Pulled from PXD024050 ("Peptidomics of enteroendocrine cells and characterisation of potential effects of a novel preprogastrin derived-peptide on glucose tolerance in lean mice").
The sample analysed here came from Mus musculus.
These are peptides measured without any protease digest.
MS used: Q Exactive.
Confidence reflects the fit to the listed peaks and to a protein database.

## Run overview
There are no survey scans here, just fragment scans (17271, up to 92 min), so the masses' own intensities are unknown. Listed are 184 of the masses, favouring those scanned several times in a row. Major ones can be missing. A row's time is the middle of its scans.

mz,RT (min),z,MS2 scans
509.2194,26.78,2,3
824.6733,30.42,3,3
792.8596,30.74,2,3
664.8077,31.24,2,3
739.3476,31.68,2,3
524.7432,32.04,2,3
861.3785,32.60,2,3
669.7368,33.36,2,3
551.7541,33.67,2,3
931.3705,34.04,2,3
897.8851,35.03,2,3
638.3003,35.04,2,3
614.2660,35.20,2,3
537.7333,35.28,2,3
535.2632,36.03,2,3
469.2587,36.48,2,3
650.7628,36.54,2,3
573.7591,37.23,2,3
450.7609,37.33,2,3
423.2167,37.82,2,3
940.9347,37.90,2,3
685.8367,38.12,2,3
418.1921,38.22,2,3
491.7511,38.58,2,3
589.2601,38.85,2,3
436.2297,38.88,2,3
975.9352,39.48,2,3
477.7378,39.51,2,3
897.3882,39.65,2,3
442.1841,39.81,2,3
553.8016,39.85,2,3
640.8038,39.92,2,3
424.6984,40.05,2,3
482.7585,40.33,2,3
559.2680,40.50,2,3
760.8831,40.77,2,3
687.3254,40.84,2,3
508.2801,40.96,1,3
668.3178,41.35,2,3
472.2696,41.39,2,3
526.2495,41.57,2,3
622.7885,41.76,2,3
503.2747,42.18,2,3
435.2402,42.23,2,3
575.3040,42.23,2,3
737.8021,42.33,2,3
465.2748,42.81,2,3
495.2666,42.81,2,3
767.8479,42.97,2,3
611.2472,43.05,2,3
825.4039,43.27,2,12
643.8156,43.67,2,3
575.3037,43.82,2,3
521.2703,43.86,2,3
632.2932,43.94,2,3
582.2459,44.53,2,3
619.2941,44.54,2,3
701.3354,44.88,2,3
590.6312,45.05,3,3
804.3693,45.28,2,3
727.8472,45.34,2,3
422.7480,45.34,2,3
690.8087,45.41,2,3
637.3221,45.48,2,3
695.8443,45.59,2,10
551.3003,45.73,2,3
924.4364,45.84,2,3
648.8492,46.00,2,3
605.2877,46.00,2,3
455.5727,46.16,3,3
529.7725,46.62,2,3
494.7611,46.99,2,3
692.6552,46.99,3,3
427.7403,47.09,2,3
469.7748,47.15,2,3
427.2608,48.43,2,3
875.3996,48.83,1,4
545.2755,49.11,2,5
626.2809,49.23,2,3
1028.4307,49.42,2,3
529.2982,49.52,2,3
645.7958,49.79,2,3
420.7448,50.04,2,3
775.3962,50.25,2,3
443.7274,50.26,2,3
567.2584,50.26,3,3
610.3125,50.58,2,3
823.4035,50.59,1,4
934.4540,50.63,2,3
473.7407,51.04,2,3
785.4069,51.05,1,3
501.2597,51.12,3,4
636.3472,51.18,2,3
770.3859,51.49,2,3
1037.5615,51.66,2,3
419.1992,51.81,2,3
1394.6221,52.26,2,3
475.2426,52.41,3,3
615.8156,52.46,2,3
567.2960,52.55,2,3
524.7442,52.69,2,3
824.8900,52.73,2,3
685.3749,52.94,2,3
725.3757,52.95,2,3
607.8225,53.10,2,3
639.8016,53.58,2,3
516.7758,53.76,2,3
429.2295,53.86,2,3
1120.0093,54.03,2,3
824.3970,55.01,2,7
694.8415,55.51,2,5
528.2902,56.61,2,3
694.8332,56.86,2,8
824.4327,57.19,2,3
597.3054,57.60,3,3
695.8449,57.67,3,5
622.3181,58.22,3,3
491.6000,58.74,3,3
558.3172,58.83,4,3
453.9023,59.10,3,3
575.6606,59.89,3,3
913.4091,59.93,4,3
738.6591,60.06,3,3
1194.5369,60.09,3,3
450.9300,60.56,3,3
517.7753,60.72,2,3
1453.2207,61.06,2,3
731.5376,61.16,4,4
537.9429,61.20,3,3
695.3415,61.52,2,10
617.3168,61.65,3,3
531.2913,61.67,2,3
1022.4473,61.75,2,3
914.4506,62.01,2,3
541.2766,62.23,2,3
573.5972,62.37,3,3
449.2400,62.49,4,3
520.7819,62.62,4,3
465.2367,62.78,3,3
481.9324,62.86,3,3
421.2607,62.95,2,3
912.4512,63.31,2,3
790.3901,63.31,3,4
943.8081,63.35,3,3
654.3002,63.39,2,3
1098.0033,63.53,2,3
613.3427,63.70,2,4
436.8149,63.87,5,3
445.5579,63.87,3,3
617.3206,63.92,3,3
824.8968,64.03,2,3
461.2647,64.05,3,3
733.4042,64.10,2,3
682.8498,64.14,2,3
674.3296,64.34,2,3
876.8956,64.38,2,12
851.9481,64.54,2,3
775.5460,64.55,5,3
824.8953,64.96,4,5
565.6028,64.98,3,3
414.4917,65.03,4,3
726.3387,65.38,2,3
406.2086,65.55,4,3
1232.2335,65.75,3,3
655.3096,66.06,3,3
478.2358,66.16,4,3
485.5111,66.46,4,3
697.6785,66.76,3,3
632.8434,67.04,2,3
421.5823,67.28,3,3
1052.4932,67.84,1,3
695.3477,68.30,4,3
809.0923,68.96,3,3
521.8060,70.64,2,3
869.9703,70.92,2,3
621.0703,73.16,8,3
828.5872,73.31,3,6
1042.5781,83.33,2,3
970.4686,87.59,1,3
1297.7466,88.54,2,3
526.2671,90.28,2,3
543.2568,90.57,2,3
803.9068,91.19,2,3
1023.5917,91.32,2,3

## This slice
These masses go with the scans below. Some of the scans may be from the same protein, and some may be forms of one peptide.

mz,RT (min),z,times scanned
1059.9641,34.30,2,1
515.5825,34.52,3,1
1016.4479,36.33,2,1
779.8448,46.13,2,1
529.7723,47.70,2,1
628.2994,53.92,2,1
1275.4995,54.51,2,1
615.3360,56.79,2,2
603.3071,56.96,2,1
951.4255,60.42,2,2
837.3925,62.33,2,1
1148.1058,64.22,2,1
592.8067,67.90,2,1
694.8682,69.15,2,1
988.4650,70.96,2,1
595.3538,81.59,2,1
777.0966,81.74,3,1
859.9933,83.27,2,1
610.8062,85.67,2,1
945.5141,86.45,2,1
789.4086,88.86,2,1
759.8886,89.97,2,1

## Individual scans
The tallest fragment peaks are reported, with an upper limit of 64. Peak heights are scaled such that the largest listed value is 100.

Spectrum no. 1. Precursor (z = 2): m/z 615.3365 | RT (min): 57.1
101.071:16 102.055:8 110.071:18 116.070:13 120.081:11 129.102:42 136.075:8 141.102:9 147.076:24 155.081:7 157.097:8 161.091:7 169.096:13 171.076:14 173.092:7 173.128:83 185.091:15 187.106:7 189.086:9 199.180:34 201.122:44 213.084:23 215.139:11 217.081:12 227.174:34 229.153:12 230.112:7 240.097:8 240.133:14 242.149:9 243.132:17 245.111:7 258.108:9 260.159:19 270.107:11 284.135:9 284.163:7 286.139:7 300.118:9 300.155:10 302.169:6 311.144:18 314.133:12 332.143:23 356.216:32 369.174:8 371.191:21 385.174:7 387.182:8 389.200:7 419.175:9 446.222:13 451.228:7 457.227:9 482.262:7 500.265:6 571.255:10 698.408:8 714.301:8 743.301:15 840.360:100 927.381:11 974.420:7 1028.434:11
Peak assignments:
- 332.143: y3+
- 419.175: y4+
- 227.174: b2+
- 698.408: b6+
- 102.055: y1-H2O+
- 217.081: y2-H2O+
- 314.133: y3-H2O+
- 199.180: a2+
Rank 1: LIDKEVISPDT
Probability correct: 60%
Lower-ranked matches: none
Source protein: NADH-cytochrome b5 reductase 3 (Cyb5r3, Q9DCN2), if the peptide is right

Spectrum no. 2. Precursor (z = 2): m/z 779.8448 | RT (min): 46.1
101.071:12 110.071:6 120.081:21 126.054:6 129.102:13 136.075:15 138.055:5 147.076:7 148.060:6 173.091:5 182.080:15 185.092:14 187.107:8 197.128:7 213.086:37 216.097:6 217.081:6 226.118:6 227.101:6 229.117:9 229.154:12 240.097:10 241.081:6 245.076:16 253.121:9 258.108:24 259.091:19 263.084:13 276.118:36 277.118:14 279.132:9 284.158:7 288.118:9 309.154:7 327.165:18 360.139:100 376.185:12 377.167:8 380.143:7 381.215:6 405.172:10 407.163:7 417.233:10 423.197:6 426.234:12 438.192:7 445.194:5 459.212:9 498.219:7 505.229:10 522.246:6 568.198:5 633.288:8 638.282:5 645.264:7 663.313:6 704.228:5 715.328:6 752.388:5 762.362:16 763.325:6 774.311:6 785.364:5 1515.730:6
Peak assignments:
- 148.060: y1+
- 263.084: y2+
- 360.139: y3+
- 785.364: y8+
- 245.076: b2+
- 445.194: b4+
- 645.264: b6+
- 774.311: b7+
- 498.219: b5-H2O+
- 217.081: a2+
- 327.165: int PSAA
- 426.234: int PSAAV
Rank 1: DEVTAEEPSAAVPDE
Probability correct: 99%
Lower-ranked matches: none
Source protein: Heat shock protein HSP 90-beta (Hsp90ab1, P11499)

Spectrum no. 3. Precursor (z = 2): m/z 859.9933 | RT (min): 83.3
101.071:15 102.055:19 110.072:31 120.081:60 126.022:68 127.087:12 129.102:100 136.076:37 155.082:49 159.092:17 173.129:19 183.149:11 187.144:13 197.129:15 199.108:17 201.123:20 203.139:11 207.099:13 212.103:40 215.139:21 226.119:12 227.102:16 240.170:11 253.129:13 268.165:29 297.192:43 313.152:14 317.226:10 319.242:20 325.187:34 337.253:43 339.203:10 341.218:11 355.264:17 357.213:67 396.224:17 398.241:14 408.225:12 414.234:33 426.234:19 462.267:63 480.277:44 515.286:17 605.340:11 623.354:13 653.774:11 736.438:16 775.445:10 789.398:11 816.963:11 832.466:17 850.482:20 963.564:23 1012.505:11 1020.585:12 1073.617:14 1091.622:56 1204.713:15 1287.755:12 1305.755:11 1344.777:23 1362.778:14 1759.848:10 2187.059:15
Peak assignments:
- 203.139: y2+
- 357.213: y4+
- 414.234: y5+
- 515.286: y6+
- 268.165: b3+
- 339.203: b4+
- 396.224: b5+
- 623.354: b8+
- 736.438: b9+
- 850.482: b11+
- 963.564: b12+
- 1020.585: b13+
- 1091.622: b14+
- 1204.713: b15+
- 1305.755: b16+
- 1362.778: b17+
- 605.340: b8-H2O+
- 775.445: b10-H2O+
- 832.466: b11-H2O+
- 1073.617: b14-H2O+
- 1287.755: b16-H2O+
- 1344.777: b17-H2O+
- 240.170: a3+
- 212.103: int GPG
- 226.119: int GPA
- 313.152: int TGPG
- 325.187: int GPGL
- 341.218: int LGGL
Rank 1: IGPAGLGGLGGLGALTGPGLA
Probability correct: 99%
Lower-ranked matches: none
Source protein: Proteasomal ubiquitin receptor ADRM1 (Adrm1, Q9JKV1)

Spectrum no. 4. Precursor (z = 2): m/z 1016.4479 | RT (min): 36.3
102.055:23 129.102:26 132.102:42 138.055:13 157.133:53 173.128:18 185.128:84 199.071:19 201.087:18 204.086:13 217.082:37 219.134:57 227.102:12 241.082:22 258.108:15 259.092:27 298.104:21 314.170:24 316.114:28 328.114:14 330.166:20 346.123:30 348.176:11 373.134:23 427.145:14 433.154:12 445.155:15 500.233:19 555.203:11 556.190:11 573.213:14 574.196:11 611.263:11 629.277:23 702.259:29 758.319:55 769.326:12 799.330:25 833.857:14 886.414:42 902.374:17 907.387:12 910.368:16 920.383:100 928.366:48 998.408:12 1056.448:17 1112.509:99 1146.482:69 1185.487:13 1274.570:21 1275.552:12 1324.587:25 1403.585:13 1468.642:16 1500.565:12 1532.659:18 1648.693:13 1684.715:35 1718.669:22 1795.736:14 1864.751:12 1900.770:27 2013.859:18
Peak assignments:
- 132.102: y1+
- 219.134: y2+
- 348.176: y3+
- 920.383: y9+
- 1146.482: y11+
- 1274.570: y12+
- 1532.659: y14+
- 185.128: b2+
- 314.170: b3+
- 500.233: b5+
- 629.277: b6+
- 758.319: b7+
- 886.414: b8+
- 1112.509: b10+
- 1324.587: b12+
- 1468.642: b14+
- 1684.715: b16+
- 907.387: b17++
- 330.166: y3-H2O+
- 902.374: y9-H2O+
- 611.263: b6-H2O+
- 833.857: b16-H2O++
- 1795.736: b17-H2O+
- 157.133: a2+
- 199.071: int SE-H2O
- 201.087: int AE
- 217.082: int SE
- 227.102: int PE
- 241.082: int EE-H2O
- 258.108: int AEG
- 259.092: int EE
- 298.104: int EGE-H2O
- 316.114: int EGE
- 328.114: int SEE-H2O
- 346.123: int SEE
- 433.154: int SSEE
- 445.155: int EGEE
- 573.213: int PDGSSE
- 102.055: imm. E
Rank 1: LAEGEEEKPEPDGSSEESI
Probability correct: 99%
Lower-ranked matches: none
Source protein: Heterochromatin protein 1-binding protein 3 (Hp1bp3, Q3TEA8)

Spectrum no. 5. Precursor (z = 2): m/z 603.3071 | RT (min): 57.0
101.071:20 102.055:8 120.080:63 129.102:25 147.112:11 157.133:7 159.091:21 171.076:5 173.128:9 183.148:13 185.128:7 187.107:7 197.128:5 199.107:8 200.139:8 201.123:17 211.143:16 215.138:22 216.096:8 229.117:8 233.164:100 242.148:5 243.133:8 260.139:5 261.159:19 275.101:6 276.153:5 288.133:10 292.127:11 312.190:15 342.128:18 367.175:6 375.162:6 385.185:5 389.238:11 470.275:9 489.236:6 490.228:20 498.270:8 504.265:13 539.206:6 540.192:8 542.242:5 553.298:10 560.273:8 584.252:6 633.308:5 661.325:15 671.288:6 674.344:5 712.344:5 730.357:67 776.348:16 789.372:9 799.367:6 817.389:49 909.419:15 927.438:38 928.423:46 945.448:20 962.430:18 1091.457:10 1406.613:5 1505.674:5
Peak assignments:
- 147.112: y1+
- 276.153: y2+
- 389.238: y3+
- 504.265: y4+
- 633.308: y5+
- 730.357: y6+
- 817.389: y7+
- 945.448: y8+
- 261.159: b2+
- 129.102: y1-H2O+
- 712.344: y6-H2O+
- 927.438: y8-H2O+
- 928.423: y8-NH3+
- 233.164: a2+
- 201.123: int DL-CO
- 215.138: int LE-CO
- 216.096: int QS
- 229.117: int DL
- 242.148: int IQ
- 243.133: int LE
- 342.128: int PED
- 584.252: int PEDLE
- 101.071: imm. Q
- 102.055: imm. E
- 120.080: imm. F
Rank 1: FIQSPEDLEK
Probability correct: 99%
Lower-ranked matches: none
Source protein: Glutathione S-transferase A1 (Gsta1, P13745) (or a close relative)

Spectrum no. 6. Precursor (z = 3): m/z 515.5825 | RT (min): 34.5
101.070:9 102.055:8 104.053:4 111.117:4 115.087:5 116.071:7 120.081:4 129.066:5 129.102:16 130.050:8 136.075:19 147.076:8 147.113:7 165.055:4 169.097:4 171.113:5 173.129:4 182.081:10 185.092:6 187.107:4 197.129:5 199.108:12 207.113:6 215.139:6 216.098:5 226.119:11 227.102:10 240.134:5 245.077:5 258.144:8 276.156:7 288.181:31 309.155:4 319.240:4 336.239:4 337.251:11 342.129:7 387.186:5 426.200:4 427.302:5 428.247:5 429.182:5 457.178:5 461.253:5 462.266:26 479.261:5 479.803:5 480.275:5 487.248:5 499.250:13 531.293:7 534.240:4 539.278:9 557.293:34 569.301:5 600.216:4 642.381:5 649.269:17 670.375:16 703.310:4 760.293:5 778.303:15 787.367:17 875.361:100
Peak assignments:
- 147.113: y1+
- 276.156: y2+
- 534.240: y4+
- 649.269: y5+
- 778.303: y6+
- 875.361: y7+
- 258.144: b2+
- 428.247: b4+
- 557.293: b5+
- 670.375: b6+
- 129.102: y1-H2O+
- 387.186: y3-H2O+
- 760.293: y6-H2O+
- 429.182: y7-H2O++
- 240.134: b2-H2O+
- 539.278: b5-H2O+
- 642.381: a6+
- 342.129: int PED
- 600.216: int PEDEE
- 102.055: imm. E
Rank 1: KEGLELPEDEEEK
Probability correct: 99%
Lower-ranked matches: none
Source protein: Heat shock protein HSP 90-beta (Hsp90ab1, P11499) (or a close relative)

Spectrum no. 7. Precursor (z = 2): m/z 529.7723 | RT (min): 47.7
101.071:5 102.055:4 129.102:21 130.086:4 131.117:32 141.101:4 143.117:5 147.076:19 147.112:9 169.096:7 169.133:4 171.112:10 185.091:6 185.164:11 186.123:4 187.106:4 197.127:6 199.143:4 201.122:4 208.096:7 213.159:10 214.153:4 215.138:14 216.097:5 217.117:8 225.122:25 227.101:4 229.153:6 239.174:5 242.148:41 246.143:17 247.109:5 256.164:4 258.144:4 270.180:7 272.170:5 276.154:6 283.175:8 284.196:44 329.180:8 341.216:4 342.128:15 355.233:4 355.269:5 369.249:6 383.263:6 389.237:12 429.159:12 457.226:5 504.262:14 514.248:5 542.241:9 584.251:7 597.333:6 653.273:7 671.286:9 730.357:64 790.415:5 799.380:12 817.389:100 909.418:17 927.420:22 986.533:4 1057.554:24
Relative to scan 5, this peptide measures about 147.07 Da lighter. Recurring here: that scan's y1+, y2+, y3+, y4+, y6+ and y7+.
Peak assignments:
- 147.112: y1+
- 276.154: y2+
- 389.237: y3+
- 504.262: y4+
- 730.357: y6+
- 817.389: y7+
- 242.148: b2+
- 329.180: b3+
- 129.102: y1-H2O+
- 130.086: y1-NH3+
- 258.144: y2-H2O+
- 799.380: y7-H2O+
- 225.122: b2-NH3+
- 653.273: b6-NH3+
- 214.153: a2+
- 185.091: int SP
- 216.097: int QS
- 227.101: int PE
- 342.128: int PED
- 429.159: int SPED
- 584.251: int PEDLE
- 101.071: imm. Q
- 102.055: imm. E
Rank 1: IQSPEDLEK
Probability correct: 98%
Lower-ranked matches: none
Source protein: Glutathione S-transferase A1 (Gsta1, P13745) (or a close relative)

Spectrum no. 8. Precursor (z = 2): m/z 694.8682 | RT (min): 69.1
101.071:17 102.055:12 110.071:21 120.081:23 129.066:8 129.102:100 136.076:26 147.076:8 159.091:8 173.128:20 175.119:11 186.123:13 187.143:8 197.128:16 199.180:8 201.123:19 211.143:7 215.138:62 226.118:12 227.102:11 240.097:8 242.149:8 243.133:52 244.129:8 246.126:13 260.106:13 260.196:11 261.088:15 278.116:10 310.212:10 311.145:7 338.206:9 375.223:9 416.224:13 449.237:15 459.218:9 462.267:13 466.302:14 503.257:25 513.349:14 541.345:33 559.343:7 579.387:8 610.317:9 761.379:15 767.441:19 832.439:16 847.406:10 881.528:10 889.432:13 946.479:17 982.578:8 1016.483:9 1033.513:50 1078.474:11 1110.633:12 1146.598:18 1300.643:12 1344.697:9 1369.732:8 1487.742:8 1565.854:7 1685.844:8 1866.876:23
Peak assignments:
- 260.196: y2+
- 375.223: y3+
- 559.343: y5+
- 832.439: y8+
- 946.479: y9+
- 1033.513: y10+
- 1146.598: y11+
- 243.133: b2+
- 1016.483: y10-NH3+
- 338.206: b3-H2O+
- 610.317: b6-H2O+
- 102.055: a1+
- 215.138: a2+
Rank 1: ELISNASDALDKI
Probability correct: 99%
Lower-ranked matches: none
Source protein: Heat shock protein HSP 90-beta (Hsp90ab1, P11499) (or a close relative)

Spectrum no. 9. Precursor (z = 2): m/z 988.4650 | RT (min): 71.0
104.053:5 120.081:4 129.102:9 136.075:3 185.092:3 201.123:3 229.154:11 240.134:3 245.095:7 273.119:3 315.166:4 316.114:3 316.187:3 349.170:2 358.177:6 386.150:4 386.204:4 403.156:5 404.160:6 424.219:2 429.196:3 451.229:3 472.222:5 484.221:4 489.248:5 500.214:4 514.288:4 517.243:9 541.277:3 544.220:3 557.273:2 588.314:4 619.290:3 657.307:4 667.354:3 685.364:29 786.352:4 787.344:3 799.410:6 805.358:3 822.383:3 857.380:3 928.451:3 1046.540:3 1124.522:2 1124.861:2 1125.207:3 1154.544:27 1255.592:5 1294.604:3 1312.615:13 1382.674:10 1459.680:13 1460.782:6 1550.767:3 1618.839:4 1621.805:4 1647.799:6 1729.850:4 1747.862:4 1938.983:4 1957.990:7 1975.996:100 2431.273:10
Peak assignments:
- 588.314: y5+
- 685.364: y6+
- 799.410: y7+
- 928.451: y8+
- 1154.544: y10+
- 1255.592: y11+
- 1312.615: y12+
- 1459.680: y13+
- 404.160: b4+
- 517.243: b5+
- 822.383: b8+
- 129.102: y1-H2O+
- 201.123: y2-NH3+
- 667.354: y6-H2O+
- 619.290: y11-H2O++
- 1294.604: y12-H2O+
- 386.150: b4-H2O+
- 500.214: b5-NH3+
- 805.358: b8-NH3+
- 489.248: a5+
- 273.119: int ASN
- 315.166: int SNI
- 386.204: int ASNI
- 104.053: imm. M
- 120.081: imm. F
Rank 1: MASNIFGTPEENPPSWAK
Probability correct: 99%
Lower-ranked matches: none
Source protein: Jupiter microtubule associated homolog 1 (Jpt1, P97825)

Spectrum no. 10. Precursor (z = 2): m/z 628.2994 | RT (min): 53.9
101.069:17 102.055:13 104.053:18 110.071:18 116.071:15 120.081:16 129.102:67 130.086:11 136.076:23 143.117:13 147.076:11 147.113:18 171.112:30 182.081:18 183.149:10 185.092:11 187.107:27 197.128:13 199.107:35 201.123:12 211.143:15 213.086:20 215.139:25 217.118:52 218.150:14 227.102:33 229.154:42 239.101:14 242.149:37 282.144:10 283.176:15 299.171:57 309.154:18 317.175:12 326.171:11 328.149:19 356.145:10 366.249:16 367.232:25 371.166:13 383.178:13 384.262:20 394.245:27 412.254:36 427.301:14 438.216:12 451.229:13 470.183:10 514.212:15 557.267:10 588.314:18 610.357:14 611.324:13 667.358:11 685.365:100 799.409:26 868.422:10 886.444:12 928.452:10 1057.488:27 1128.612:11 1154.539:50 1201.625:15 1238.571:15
Compared with scan 9, this peptide measures about 720.33 Da lighter. The peaks in common include that scan's y5+, y6+, y7+, y8+ and y10+.
Peak assignments:
- 147.113: y1+
- 218.150: y2+
- 588.314: y5+
- 685.365: y6+
- 799.409: y7+
- 928.452: y8+
- 1057.488: y9+
- 1154.539: y10+
- 199.107: b2+
- 328.149: b3+
- 129.102: y1-H2O+
- 130.086: y1-NH3+
- 201.123: y2-NH3+
- 667.358: y6-H2O+
- 171.112: a2+
- 282.144: int PPS
- 309.154: int NPP
- 356.145: int PEE
- 470.183: int PEEN
- 102.055: imm. E
Rank 1: TPEENPPSWAK
Probability correct: 99%
Lower-ranked matches: none
Source protein: Jupiter microtubule associated homolog 1 (Jpt1, P97825)

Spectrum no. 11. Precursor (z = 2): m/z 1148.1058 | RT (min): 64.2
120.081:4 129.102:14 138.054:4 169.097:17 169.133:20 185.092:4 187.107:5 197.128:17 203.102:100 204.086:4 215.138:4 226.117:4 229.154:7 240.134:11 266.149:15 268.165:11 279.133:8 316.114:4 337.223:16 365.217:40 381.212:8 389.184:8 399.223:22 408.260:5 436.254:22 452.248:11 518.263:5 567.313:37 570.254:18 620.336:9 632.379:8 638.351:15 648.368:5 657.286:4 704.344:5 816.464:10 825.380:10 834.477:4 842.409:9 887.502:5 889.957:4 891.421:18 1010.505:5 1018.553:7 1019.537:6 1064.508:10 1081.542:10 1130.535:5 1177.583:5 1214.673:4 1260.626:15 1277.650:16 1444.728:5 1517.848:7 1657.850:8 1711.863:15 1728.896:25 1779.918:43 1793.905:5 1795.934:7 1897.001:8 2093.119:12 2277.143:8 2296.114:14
Peak assignments:
- 203.102: y2+
- 399.223: y4+
- 567.313: y6+
- 638.351: y7+
- 834.477: y9+
- 1018.553: y11+
- 1214.673: y13+
- 842.409: b7+
- 1010.505: b9+
- 1081.542: b10+
- 1277.650: b12+
- 1657.850: b16+
- 1728.896: b17+
- 1897.001: b19+
- 2093.119: b21+
- 185.092: y2-H2O+
- 381.212: y4-H2O+
- 452.248: y5-H2O+
- 620.336: y7-H2O+
- 816.464: y9-H2O+
- 825.380: b7-NH3+
- 1064.508: b10-NH3+
- 1260.626: b12-NH3+
- 1444.728: b14-NH3+
- 1711.863: b17-NH3+
- 169.097: int PA
- 169.133: int PV-CO
- 197.128: int PV
- 240.134: int PAA
- 266.149: int PAP
- 268.165: int VPA
- 365.217: int PVPA
- 436.254: int PVPAA
Rank 1: QMEEKPVPAAPVPSPVAPAPVPS
Probability correct: 90%
Lower-ranked matches: none
Source protein: Jupiter microtubule associated homolog 1 (Jpt1, P97825)

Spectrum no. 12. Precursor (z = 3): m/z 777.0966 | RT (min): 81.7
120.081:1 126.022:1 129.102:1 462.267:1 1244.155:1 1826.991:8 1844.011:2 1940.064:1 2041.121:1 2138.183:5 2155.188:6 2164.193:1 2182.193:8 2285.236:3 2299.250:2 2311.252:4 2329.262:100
Peak assignments:
- 1844.011: y15+
- 2155.188: y18+
- 2164.193: b19+
- 1826.991: y15-NH3+
- 1940.064: y16-NH3+
- 2041.121: y17-NH3+
- 2138.183: y18-NH3+
- 2329.262: parent+
- 120.081: imm. F
Rank 1: SSPTIPSRLYSLLFRRTSTF
Probability correct: 60%
Lower-ranked matches: none
Source protein: Cytochrome b-c1 complex subunit 9 (Uqcr10, Q8R1I1), if the peptide is right

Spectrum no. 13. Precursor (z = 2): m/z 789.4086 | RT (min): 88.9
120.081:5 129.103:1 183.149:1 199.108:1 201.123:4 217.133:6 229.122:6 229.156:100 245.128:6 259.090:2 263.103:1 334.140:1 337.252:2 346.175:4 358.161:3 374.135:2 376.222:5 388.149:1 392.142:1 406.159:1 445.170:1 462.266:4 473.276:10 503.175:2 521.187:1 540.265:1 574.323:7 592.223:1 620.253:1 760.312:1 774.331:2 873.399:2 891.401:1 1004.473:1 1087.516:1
Peak assignments:
- 229.156: y2+
- 376.222: y3+
- 473.276: y4+
- 574.323: y5+
- 229.122: b2+
- 358.161: b3+
- 620.253: b5+
- 891.401: b8+
- 760.312: b7-H2O+
- 873.399: b8-H2O+
- 1087.516: b10-H2O+
- 201.123: a2+
- 199.108: int TP
- 217.133: int PF-CO
- 245.128: int PF
- 259.090: int EE
- 263.103: int FD
- 334.140: int FDA
- 346.175: int TPF
- 374.135: int EFD-H2O
- 388.149: int EEF-H2O
- 392.142: int EFD
- 406.159: int EEF
- 521.187: int EEFD
- 120.081: imm. F
Rank 1: VEEFDASLLTPFPL
Probability correct: 99%
Lower-ranked matches: none
Source protein: Glutathione S-transferase A1 (Gsta1, P13745)

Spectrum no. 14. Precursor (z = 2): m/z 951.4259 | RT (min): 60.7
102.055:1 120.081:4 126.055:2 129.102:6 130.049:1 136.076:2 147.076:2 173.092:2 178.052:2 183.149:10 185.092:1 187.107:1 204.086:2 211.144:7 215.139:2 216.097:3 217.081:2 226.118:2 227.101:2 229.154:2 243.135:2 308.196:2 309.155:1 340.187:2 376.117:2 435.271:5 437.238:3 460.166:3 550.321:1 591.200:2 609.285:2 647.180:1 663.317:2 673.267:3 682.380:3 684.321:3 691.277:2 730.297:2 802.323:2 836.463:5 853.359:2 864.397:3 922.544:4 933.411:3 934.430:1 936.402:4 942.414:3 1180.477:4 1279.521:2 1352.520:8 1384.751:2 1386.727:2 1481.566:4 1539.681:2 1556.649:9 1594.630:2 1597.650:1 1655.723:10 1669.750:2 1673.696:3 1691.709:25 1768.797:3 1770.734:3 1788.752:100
Peak assignments:
- 936.402: y8+
- 1180.477: y10+
- 1352.520: y12+
- 1481.566: y13+
- 1594.630: y14+
- 1691.709: y15+
- 1788.752: y16+
- 211.144: b2+
- 308.196: b3+
- 550.321: b5+
- 1768.797: b16+
- 1673.696: y15-H2O+
- 1770.734: y16-H2O+
- 183.149: a2+
- 942.414: parent-H2O++
- 215.139: int LE-CO
- 243.135: int LE
- 340.187: int PLE
- 437.238: int PPLE
- 609.285: int PPLEGD
- 102.055: imm. E
Rank 1: IPPLEGDEDASRMEEVD
Probability correct: 99%
Lower-ranked matches: none
Source protein: Heat shock protein HSP 90-beta (Hsp90ab1, P11499)

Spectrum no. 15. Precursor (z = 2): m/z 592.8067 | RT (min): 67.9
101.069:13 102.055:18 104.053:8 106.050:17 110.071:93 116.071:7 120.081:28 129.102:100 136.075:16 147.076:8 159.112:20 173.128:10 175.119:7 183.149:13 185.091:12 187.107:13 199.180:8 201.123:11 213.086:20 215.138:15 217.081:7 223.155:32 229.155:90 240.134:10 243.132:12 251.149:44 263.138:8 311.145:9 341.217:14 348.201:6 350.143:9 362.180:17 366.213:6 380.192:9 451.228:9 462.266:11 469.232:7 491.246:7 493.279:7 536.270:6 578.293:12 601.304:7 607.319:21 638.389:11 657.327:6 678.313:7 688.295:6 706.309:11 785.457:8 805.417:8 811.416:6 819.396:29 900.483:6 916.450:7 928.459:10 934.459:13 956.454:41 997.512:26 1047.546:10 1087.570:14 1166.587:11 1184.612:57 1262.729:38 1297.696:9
Peak assignments:
- 229.155: y2+
- 366.213: y3+
- 578.293: y5+
- 805.417: y7+
- 934.459: y8+
- 1047.546: y9+
- 251.149: b2+
- 380.192: b3+
- 493.279: b4+
- 607.319: b5+
- 819.396: b7+
- 956.454: b8+
- 348.201: y3-H2O+
- 916.450: y8-H2O+
- 362.180: b3-H2O+
- 223.155: a2+
- 928.459: a8+
- 350.143: int PDH
- 102.055: imm. E
- 110.071: imm. H
Rank 1: HLEINPDHPI
Probability correct: 99%
Lower-ranked matches: none
Source protein: Heat shock protein HSP 90-beta (Hsp90ab1, P11499)

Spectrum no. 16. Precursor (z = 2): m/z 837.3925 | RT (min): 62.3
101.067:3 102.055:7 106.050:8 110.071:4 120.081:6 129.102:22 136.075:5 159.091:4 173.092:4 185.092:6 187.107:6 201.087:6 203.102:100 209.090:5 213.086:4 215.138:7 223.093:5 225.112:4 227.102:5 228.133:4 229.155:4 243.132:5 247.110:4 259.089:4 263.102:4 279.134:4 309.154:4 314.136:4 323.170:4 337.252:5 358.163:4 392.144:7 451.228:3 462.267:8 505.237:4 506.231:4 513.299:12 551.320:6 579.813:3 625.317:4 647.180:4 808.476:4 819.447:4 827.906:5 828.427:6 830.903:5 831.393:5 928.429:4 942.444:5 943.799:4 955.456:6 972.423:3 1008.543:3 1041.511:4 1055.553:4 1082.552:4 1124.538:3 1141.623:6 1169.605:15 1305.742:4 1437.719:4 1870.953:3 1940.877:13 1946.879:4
Peak assignments:
- 106.050: y1+
- 203.102: y2+
- 942.444: b9+
- 1041.511: b10+
- 185.092: y2-H2O+
- 314.136: y3-H2O+
- 551.320: b6-H2O+
- 1124.538: b11-H2O+
- 228.133: int GLG
- 358.163: int IDE
- 102.055: imm. E
Rank 1: LGLGIDEDEVTAEEPS
Probability correct: 90%
Lower-ranked matches: none
Source protein: Heat shock protein HSP 90-beta (Hsp90ab1, P11499)

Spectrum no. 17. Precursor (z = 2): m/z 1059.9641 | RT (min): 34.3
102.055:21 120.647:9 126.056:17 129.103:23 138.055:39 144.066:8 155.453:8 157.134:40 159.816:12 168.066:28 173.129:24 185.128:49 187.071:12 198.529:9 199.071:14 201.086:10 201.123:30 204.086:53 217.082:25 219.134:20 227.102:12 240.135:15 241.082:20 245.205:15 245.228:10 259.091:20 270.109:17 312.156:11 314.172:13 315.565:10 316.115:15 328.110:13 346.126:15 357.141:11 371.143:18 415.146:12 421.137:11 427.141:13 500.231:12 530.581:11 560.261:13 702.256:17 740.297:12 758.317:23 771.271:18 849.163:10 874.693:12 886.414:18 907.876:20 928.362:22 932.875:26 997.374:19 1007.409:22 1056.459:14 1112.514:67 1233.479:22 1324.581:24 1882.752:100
Against scan 4, this peptide measures about 87.03 Da heavier. Shared peaks include scan 4's b2+, b3+, b5+, b7+, b8+, b10+ and b12+. Moved by the same mass: that scan's y1+ to 219.134 (y2+ here), y9+ to 1007.409 (y10+ here).
Peak assignments:
- 219.134: y2+
- 1007.409: y10+
- 185.128: b2+
- 314.172: b3+
- 500.231: b5+
- 758.317: b7+
- 886.414: b8+
- 1112.514: b10+
- 1324.581: b12+
- 201.123: y2-H2O+
- 740.297: b7-H2O+
- 1882.752: b18-H2O+
- 157.134: a2+
- 270.109: int PDG
- 316.115: int EGE
- 346.126: int SEE
- 357.141: int PDGS
- 102.055: imm. E
Rank 1: LAEGEEEKPEPDGSSEESIS
Probability correct: 90%
Lower-ranked matches: none
Source protein: Heterochromatin protein 1-binding protein 3 (Hp1bp3, Q3TEA8)

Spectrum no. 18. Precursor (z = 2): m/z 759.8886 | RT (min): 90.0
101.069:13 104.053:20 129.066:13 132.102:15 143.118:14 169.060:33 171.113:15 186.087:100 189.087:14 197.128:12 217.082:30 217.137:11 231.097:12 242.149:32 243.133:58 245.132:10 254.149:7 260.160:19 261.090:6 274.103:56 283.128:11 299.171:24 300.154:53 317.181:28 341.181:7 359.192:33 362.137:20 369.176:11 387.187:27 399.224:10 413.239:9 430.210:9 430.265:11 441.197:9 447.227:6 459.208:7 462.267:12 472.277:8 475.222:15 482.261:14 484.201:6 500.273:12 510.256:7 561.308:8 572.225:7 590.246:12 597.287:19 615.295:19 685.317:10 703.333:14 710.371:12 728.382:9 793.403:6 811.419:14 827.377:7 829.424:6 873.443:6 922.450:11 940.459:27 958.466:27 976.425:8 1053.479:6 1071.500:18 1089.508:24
Peak assignments:
- 132.102: y1+
- 260.160: y2+
- 317.181: y3+
- 430.265: y4+
- 561.308: y5+
- 217.082: b2+
- 274.103: b3+
- 387.187: b4+
- 500.273: b5+
- 615.295: b6+
- 728.382: b7+
- 829.424: b8+
- 958.466: b9+
- 1089.508: b10+
- 242.149: y2-H2O+
- 243.133: y2-NH3+
- 299.171: y3-H2O+
- 300.154: y3-NH3+
- 413.239: y4-NH3+
- 369.176: b4-H2O+
- 482.261: b5-H2O+
- 597.287: b6-H2O+
- 710.371: b7-H2O+
- 811.419: b8-H2O+
- 940.459: b9-H2O+
- 1071.500: b10-H2O+
- 189.087: a2+
- 359.192: a4+
- 472.277: a5+
- 143.118: int GI-CO
- 171.113: int GI
- 186.087: int GQ
- 217.137: int MI-CO
- 231.097: int TE
- 245.132: int MI
- 261.090: int EM
- 362.137: int TEM
- 399.224: int GILD
- 430.210: int MIGQ
- 459.208: int DLTE
- 475.222: int LTEM
- 104.053: imm. M
Rank 1: SEGILDLTEMIGQL
Probability correct: 99%
Lower-ranked matches: none
Source protein: Glutathione S-transferase A1 (Gsta1, P13745)

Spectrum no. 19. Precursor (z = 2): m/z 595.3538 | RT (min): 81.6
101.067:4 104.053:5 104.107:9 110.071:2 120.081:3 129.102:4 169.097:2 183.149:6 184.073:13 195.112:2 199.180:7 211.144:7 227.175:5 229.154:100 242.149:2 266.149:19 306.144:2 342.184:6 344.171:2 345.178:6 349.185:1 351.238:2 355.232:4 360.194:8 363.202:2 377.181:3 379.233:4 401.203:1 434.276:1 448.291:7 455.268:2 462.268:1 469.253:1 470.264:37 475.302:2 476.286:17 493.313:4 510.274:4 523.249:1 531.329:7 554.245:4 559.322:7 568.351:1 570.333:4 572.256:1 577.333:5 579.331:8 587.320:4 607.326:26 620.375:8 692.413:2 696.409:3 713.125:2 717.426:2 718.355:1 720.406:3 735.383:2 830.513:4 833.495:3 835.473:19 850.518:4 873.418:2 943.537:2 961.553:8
Peak assignments:
- 229.154: y2+
- 360.194: y3+
- 570.333: y5+
- 835.473: y8+
- 227.175: b2+
- 355.232: b3+
- 620.375: b6+
- 717.426: b7+
- 830.513: b8+
- 961.553: b9+
- 211.144: y2-H2O+
- 342.184: y3-H2O+
- 455.268: y4-H2O+
- 434.276: b4-H2O+
- 531.329: b5-H2O+
- 943.537: b9-H2O+
- 199.180: a2+
- 169.097: int PA
- 195.112: int PP
- 242.149: int LQ
- 266.149: int PPA
- 363.202: int PPAP
- 379.233: int PAPI
- 476.286: int PPAPI
- 510.274: int PAPIM
- 607.326: int PPAPIM
- 104.053: imm. M
Rank 1: LLQPPAPIMPL
Probability correct: 99%
Lower-ranked matches: none
Source protein: Coatomer subunit alpha (Copa, Q8CIE6)

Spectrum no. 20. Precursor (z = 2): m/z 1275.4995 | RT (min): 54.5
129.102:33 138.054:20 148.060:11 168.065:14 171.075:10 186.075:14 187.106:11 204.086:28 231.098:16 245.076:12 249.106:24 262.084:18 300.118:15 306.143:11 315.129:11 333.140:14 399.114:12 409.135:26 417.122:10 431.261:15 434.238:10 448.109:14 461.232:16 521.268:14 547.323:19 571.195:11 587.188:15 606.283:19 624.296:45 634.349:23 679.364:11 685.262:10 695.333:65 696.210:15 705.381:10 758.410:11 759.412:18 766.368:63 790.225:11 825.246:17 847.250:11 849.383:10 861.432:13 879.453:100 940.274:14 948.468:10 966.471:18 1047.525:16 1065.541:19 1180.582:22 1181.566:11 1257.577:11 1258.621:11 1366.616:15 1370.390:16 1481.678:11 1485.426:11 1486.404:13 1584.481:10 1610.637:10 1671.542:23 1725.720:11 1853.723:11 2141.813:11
Peak assignments:
- 148.060: y1+
- 249.106: y2+
- 409.135: y3+
- 696.210: y6+
- 825.246: y7+
- 940.274: y8+
- 1370.390: y12+
- 1485.426: y13+
- 1584.481: y14+
- 1671.542: y15+
- 333.140: b4+
- 461.232: b5+
- 624.296: b6+
- 695.333: b7+
- 766.368: b8+
- 879.453: b9+
- 966.471: b10+
- 1065.541: b11+
- 1180.582: b12+
- 1366.616: b14+
- 1481.678: b15+
- 1725.720: b17+
- 2141.813: b21+
- 231.098: y2-H2O+
- 315.129: b4-H2O+
- 606.283: b6-H2O+
- 861.432: b9-H2O+
- 948.468: b10-H2O+
- 1047.525: b11-H2O+
- 187.106: int SV
- 245.076: int ED
- 262.084: int C(+57.02)T
- 306.143: int YAA
- 417.122: int DGED
- 434.238: int KYAA
- 448.109: int GDDC(+57.02)
Rank 1: SSASKYAALSVDGEDEDEGDDC(+57.02)TE
Probability correct: 99%
Lower-ranked matches: none
Source protein: Eukaryotic translation initiation factor 4B (Eif4b, Q8BGD9)

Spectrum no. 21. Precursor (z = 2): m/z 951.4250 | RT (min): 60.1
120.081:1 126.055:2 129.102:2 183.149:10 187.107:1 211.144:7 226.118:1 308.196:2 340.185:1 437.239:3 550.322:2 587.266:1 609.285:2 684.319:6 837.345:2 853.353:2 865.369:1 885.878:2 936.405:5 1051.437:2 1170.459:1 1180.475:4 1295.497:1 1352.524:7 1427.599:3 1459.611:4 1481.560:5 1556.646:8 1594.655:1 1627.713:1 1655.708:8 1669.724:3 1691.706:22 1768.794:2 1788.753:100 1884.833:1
The same precursor as scan 14. Shared peaks include that scan's b16+, y8+, y10+, y12+, y13+, y14+, y15+ and y16+.
Peak assignments:
- 865.369: y7+
- 936.405: y8+
- 1051.437: y9+
- 1180.475: y10+
- 1295.497: y11+
- 1352.524: y12+
- 1481.560: y13+
- 1594.655: y14+
- 1691.706: y15+
- 1788.753: y16+
- 211.144: b2+
- 308.196: b3+
- 550.322: b5+
- 1669.724: b15+
- 1768.794: b16+
- 837.345: y15-H2O++
- 885.878: y16-H2O++
- 183.149: a2+
- 340.185: int PLE
- 437.239: int PPLE
- 609.285: int PPLEGD
Rank 1: IPPLEGDEDASRMEEVD
Probability correct: 99%
Lower-ranked matches: none
Source protein: Heat shock protein HSP 90-beta (Hsp90ab1, P11499)

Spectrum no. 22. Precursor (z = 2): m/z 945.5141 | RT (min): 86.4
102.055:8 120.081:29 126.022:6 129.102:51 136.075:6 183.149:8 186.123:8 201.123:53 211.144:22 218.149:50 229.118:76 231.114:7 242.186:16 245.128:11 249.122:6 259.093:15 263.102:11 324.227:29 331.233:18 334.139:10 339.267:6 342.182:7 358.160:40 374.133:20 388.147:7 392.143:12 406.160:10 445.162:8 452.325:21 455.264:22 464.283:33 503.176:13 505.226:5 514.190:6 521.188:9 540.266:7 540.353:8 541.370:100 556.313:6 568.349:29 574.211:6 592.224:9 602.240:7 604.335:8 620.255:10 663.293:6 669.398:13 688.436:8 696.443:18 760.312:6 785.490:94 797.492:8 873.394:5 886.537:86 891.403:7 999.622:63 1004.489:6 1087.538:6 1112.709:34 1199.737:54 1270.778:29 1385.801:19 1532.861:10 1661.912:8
Against scan 13, this peptide measures about 312.21 Da heavier. Shared peaks include scan 13's b2+, b3+, b5+ and b8+. Shifted by that mass: scan 13's y2+ to 541.370 (y5+ here), y3+ to 688.436 (y6+ here), y4+ to 785.490 (y7+ here), y5+ to 886.537 (y8+ here).
Peak assignments:
- 218.149: y2+
- 331.233: y3+
- 541.370: y5+
- 688.436: y6+
- 785.490: y7+
- 886.537: y8+
- 999.622: y9+
- 1112.709: y10+
- 1199.737: y11+
- 1270.778: y12+
- 1385.801: y13+
- 1532.861: y14+
- 1661.912: y15+
- 229.118: b2+
- 358.160: b3+
- 505.226: b4+
- 620.255: b5+
- 891.403: b8+
- 1004.489: b9+
- 602.240: b5-H2O+
- 760.312: b7-H2O+
- 873.394: b8-H2O+
- 1087.538: b10-H2O+
- 201.123: a2+
- 183.149: int PL-CO
- 211.144: int PL
- 242.186: int LK
- 245.128: int PF
- 259.093: int EE
- 263.102: int FD
- 324.227: int PLL
- 334.139: int FDA
- 342.182: int PFP
- 374.133: int EFD-H2O
- 388.147: int EEF-H2O
- 392.143: int EFD
- 406.160: int EEF
- 452.325: int PLLK
- 455.264: int PFPL
- 521.188: int EEFD
- 568.349: int PFPLL
- 696.443: int PFPLLK
- 102.055: imm. E
- 120.081: imm. F
Rank 1: VEEFDASLLTPFPLLKA
Probability correct: 99%
Lower-ranked matches: none
Source protein: Glutathione S-transferase A1 (Gsta1, P13745)

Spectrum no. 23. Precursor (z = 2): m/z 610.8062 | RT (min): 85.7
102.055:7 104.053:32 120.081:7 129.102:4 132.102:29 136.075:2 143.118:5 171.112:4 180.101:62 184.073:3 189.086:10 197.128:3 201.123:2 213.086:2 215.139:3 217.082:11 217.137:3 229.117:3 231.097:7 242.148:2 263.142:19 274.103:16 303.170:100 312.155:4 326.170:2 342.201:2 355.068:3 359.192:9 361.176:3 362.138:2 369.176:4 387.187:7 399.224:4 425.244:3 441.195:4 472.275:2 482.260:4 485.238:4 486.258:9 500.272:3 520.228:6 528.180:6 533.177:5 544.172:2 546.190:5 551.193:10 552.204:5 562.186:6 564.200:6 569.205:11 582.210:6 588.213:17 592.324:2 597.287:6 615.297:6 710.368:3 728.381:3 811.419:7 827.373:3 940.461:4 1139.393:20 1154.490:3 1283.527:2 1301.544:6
Relative to scan 18, the neutral mass is about 298.16 Da lighter. Recurring here: that scan's b2+, b3+, b4+, b5+, b6+, b7+ and y1+. Shifted by that mass: scan 18's y5+ to 263.142 (y2+ here).
Peak assignments:
- 132.102: y1+
- 263.142: y2+
- 217.082: b2+
- 274.103: b3+
- 387.187: b4+
- 500.272: b5+
- 615.297: b6+
- 728.381: b7+
- 369.176: b4-H2O+
- 482.260: b5-H2O+
- 597.287: b6-H2O+
- 710.368: b7-H2O+
- 811.419: b8-H2O+
- 940.461: b9-H2O+
- 189.086: a2+
- 359.192: a4+
- 472.275: a5+
- 342.201: int ILD
- 362.138: int TEM
- 399.224: int GILD
- 102.055: imm. E
- 104.053: imm. M
Rank 1: SEGILDLTEMI
Probability correct: 99%
Lower-ranked matches: none
Source protein: Glutathione S-transferase A1 (Gsta1, P13745)

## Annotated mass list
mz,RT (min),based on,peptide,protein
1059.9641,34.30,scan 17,LAEGEEEKPEPDGSSEESIS,Hp1bp3
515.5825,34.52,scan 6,KEGLELPEDEEEK,Hsp90ab1 (or a close relative)
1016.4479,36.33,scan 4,LAEGEEEKPEPDGSSEESI,Hp1bp3
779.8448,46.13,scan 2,DEVTAEEPSAAVPDE,Hsp90ab1
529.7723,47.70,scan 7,IQSPEDLEK,Gsta1 (or a close relative)
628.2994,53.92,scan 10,TPEENPPSWAK,Jpt1
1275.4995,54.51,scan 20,SSASKYAALSVDGEDEDEGDDC(+57.02)TE,Eif4b
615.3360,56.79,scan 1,LIDKEVISPDT (uncertain),"Cyb5r3, if the peptide is right"
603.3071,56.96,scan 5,FIQSPEDLEK,Gsta1 (or a close relative)
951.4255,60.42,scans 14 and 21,IPPLEGDEDASRMEEVD,Hsp90ab1
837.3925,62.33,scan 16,LGLGIDEDEVTAEEPS,Hsp90ab1
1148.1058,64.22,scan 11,QMEEKPVPAAPVPSPVAPAPVPS,Jpt1
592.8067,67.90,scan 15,HLEINPDHPI,Hsp90ab1
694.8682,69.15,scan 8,ELISNASDALDKI,Hsp90ab1 (or a close relative)
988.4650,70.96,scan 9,MASNIFGTPEENPPSWAK,Jpt1
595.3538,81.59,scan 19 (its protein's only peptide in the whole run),LLQPPAPIMPL,Copa (rests on one peptide)
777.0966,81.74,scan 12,SSPTIPSRLYSLLFRRTSTF (uncertain),"Uqcr10, if the peptide is right"
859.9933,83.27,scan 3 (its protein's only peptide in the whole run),IGPAGLGGLGGLGALTGPGLA,Adrm1 (rests on one peptide)
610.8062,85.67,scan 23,SEGILDLTEMI,Gsta1
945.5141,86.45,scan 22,VEEFDASLLTPFPLLKA,Gsta1
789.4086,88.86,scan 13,VEEFDASLLTPFPL,Gsta1
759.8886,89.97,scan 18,SEGILDLTEMIGQL,Gsta1

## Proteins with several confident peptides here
- Scans 2, 6, 8, 14, 15, 16 and 21: 6 peptides of Heat shock protein HSP 90-beta (Hsp90ab1, P11499). These scans cover residues 42-54, 538-550, 625-634 and 686-724 of its 724 residues. 2 of the peptides could also come from a close relative.
- Scans 4 and 17: 2 peptides of Heterochromatin protein 1-binding protein 3 (Hp1bp3, Q3TEA8). These scans cover residues 57-76 of its 554 residues.
- Scans 5, 7, 13, 18, 22 and 23: 6 peptides of Glutathione S-transferase A1 (Gsta1, P13745). These scans cover residues 34-43, 96-109 and 167-183 of its 223 residues. 2 of the peptides could also come from a close relative.
- Scans 9, 10 and 11: 3 peptides of Jupiter microtubule associated homolog 1 (Jpt1, P97825). These scans cover residues 47-64 and 118-140 of its 154 residues.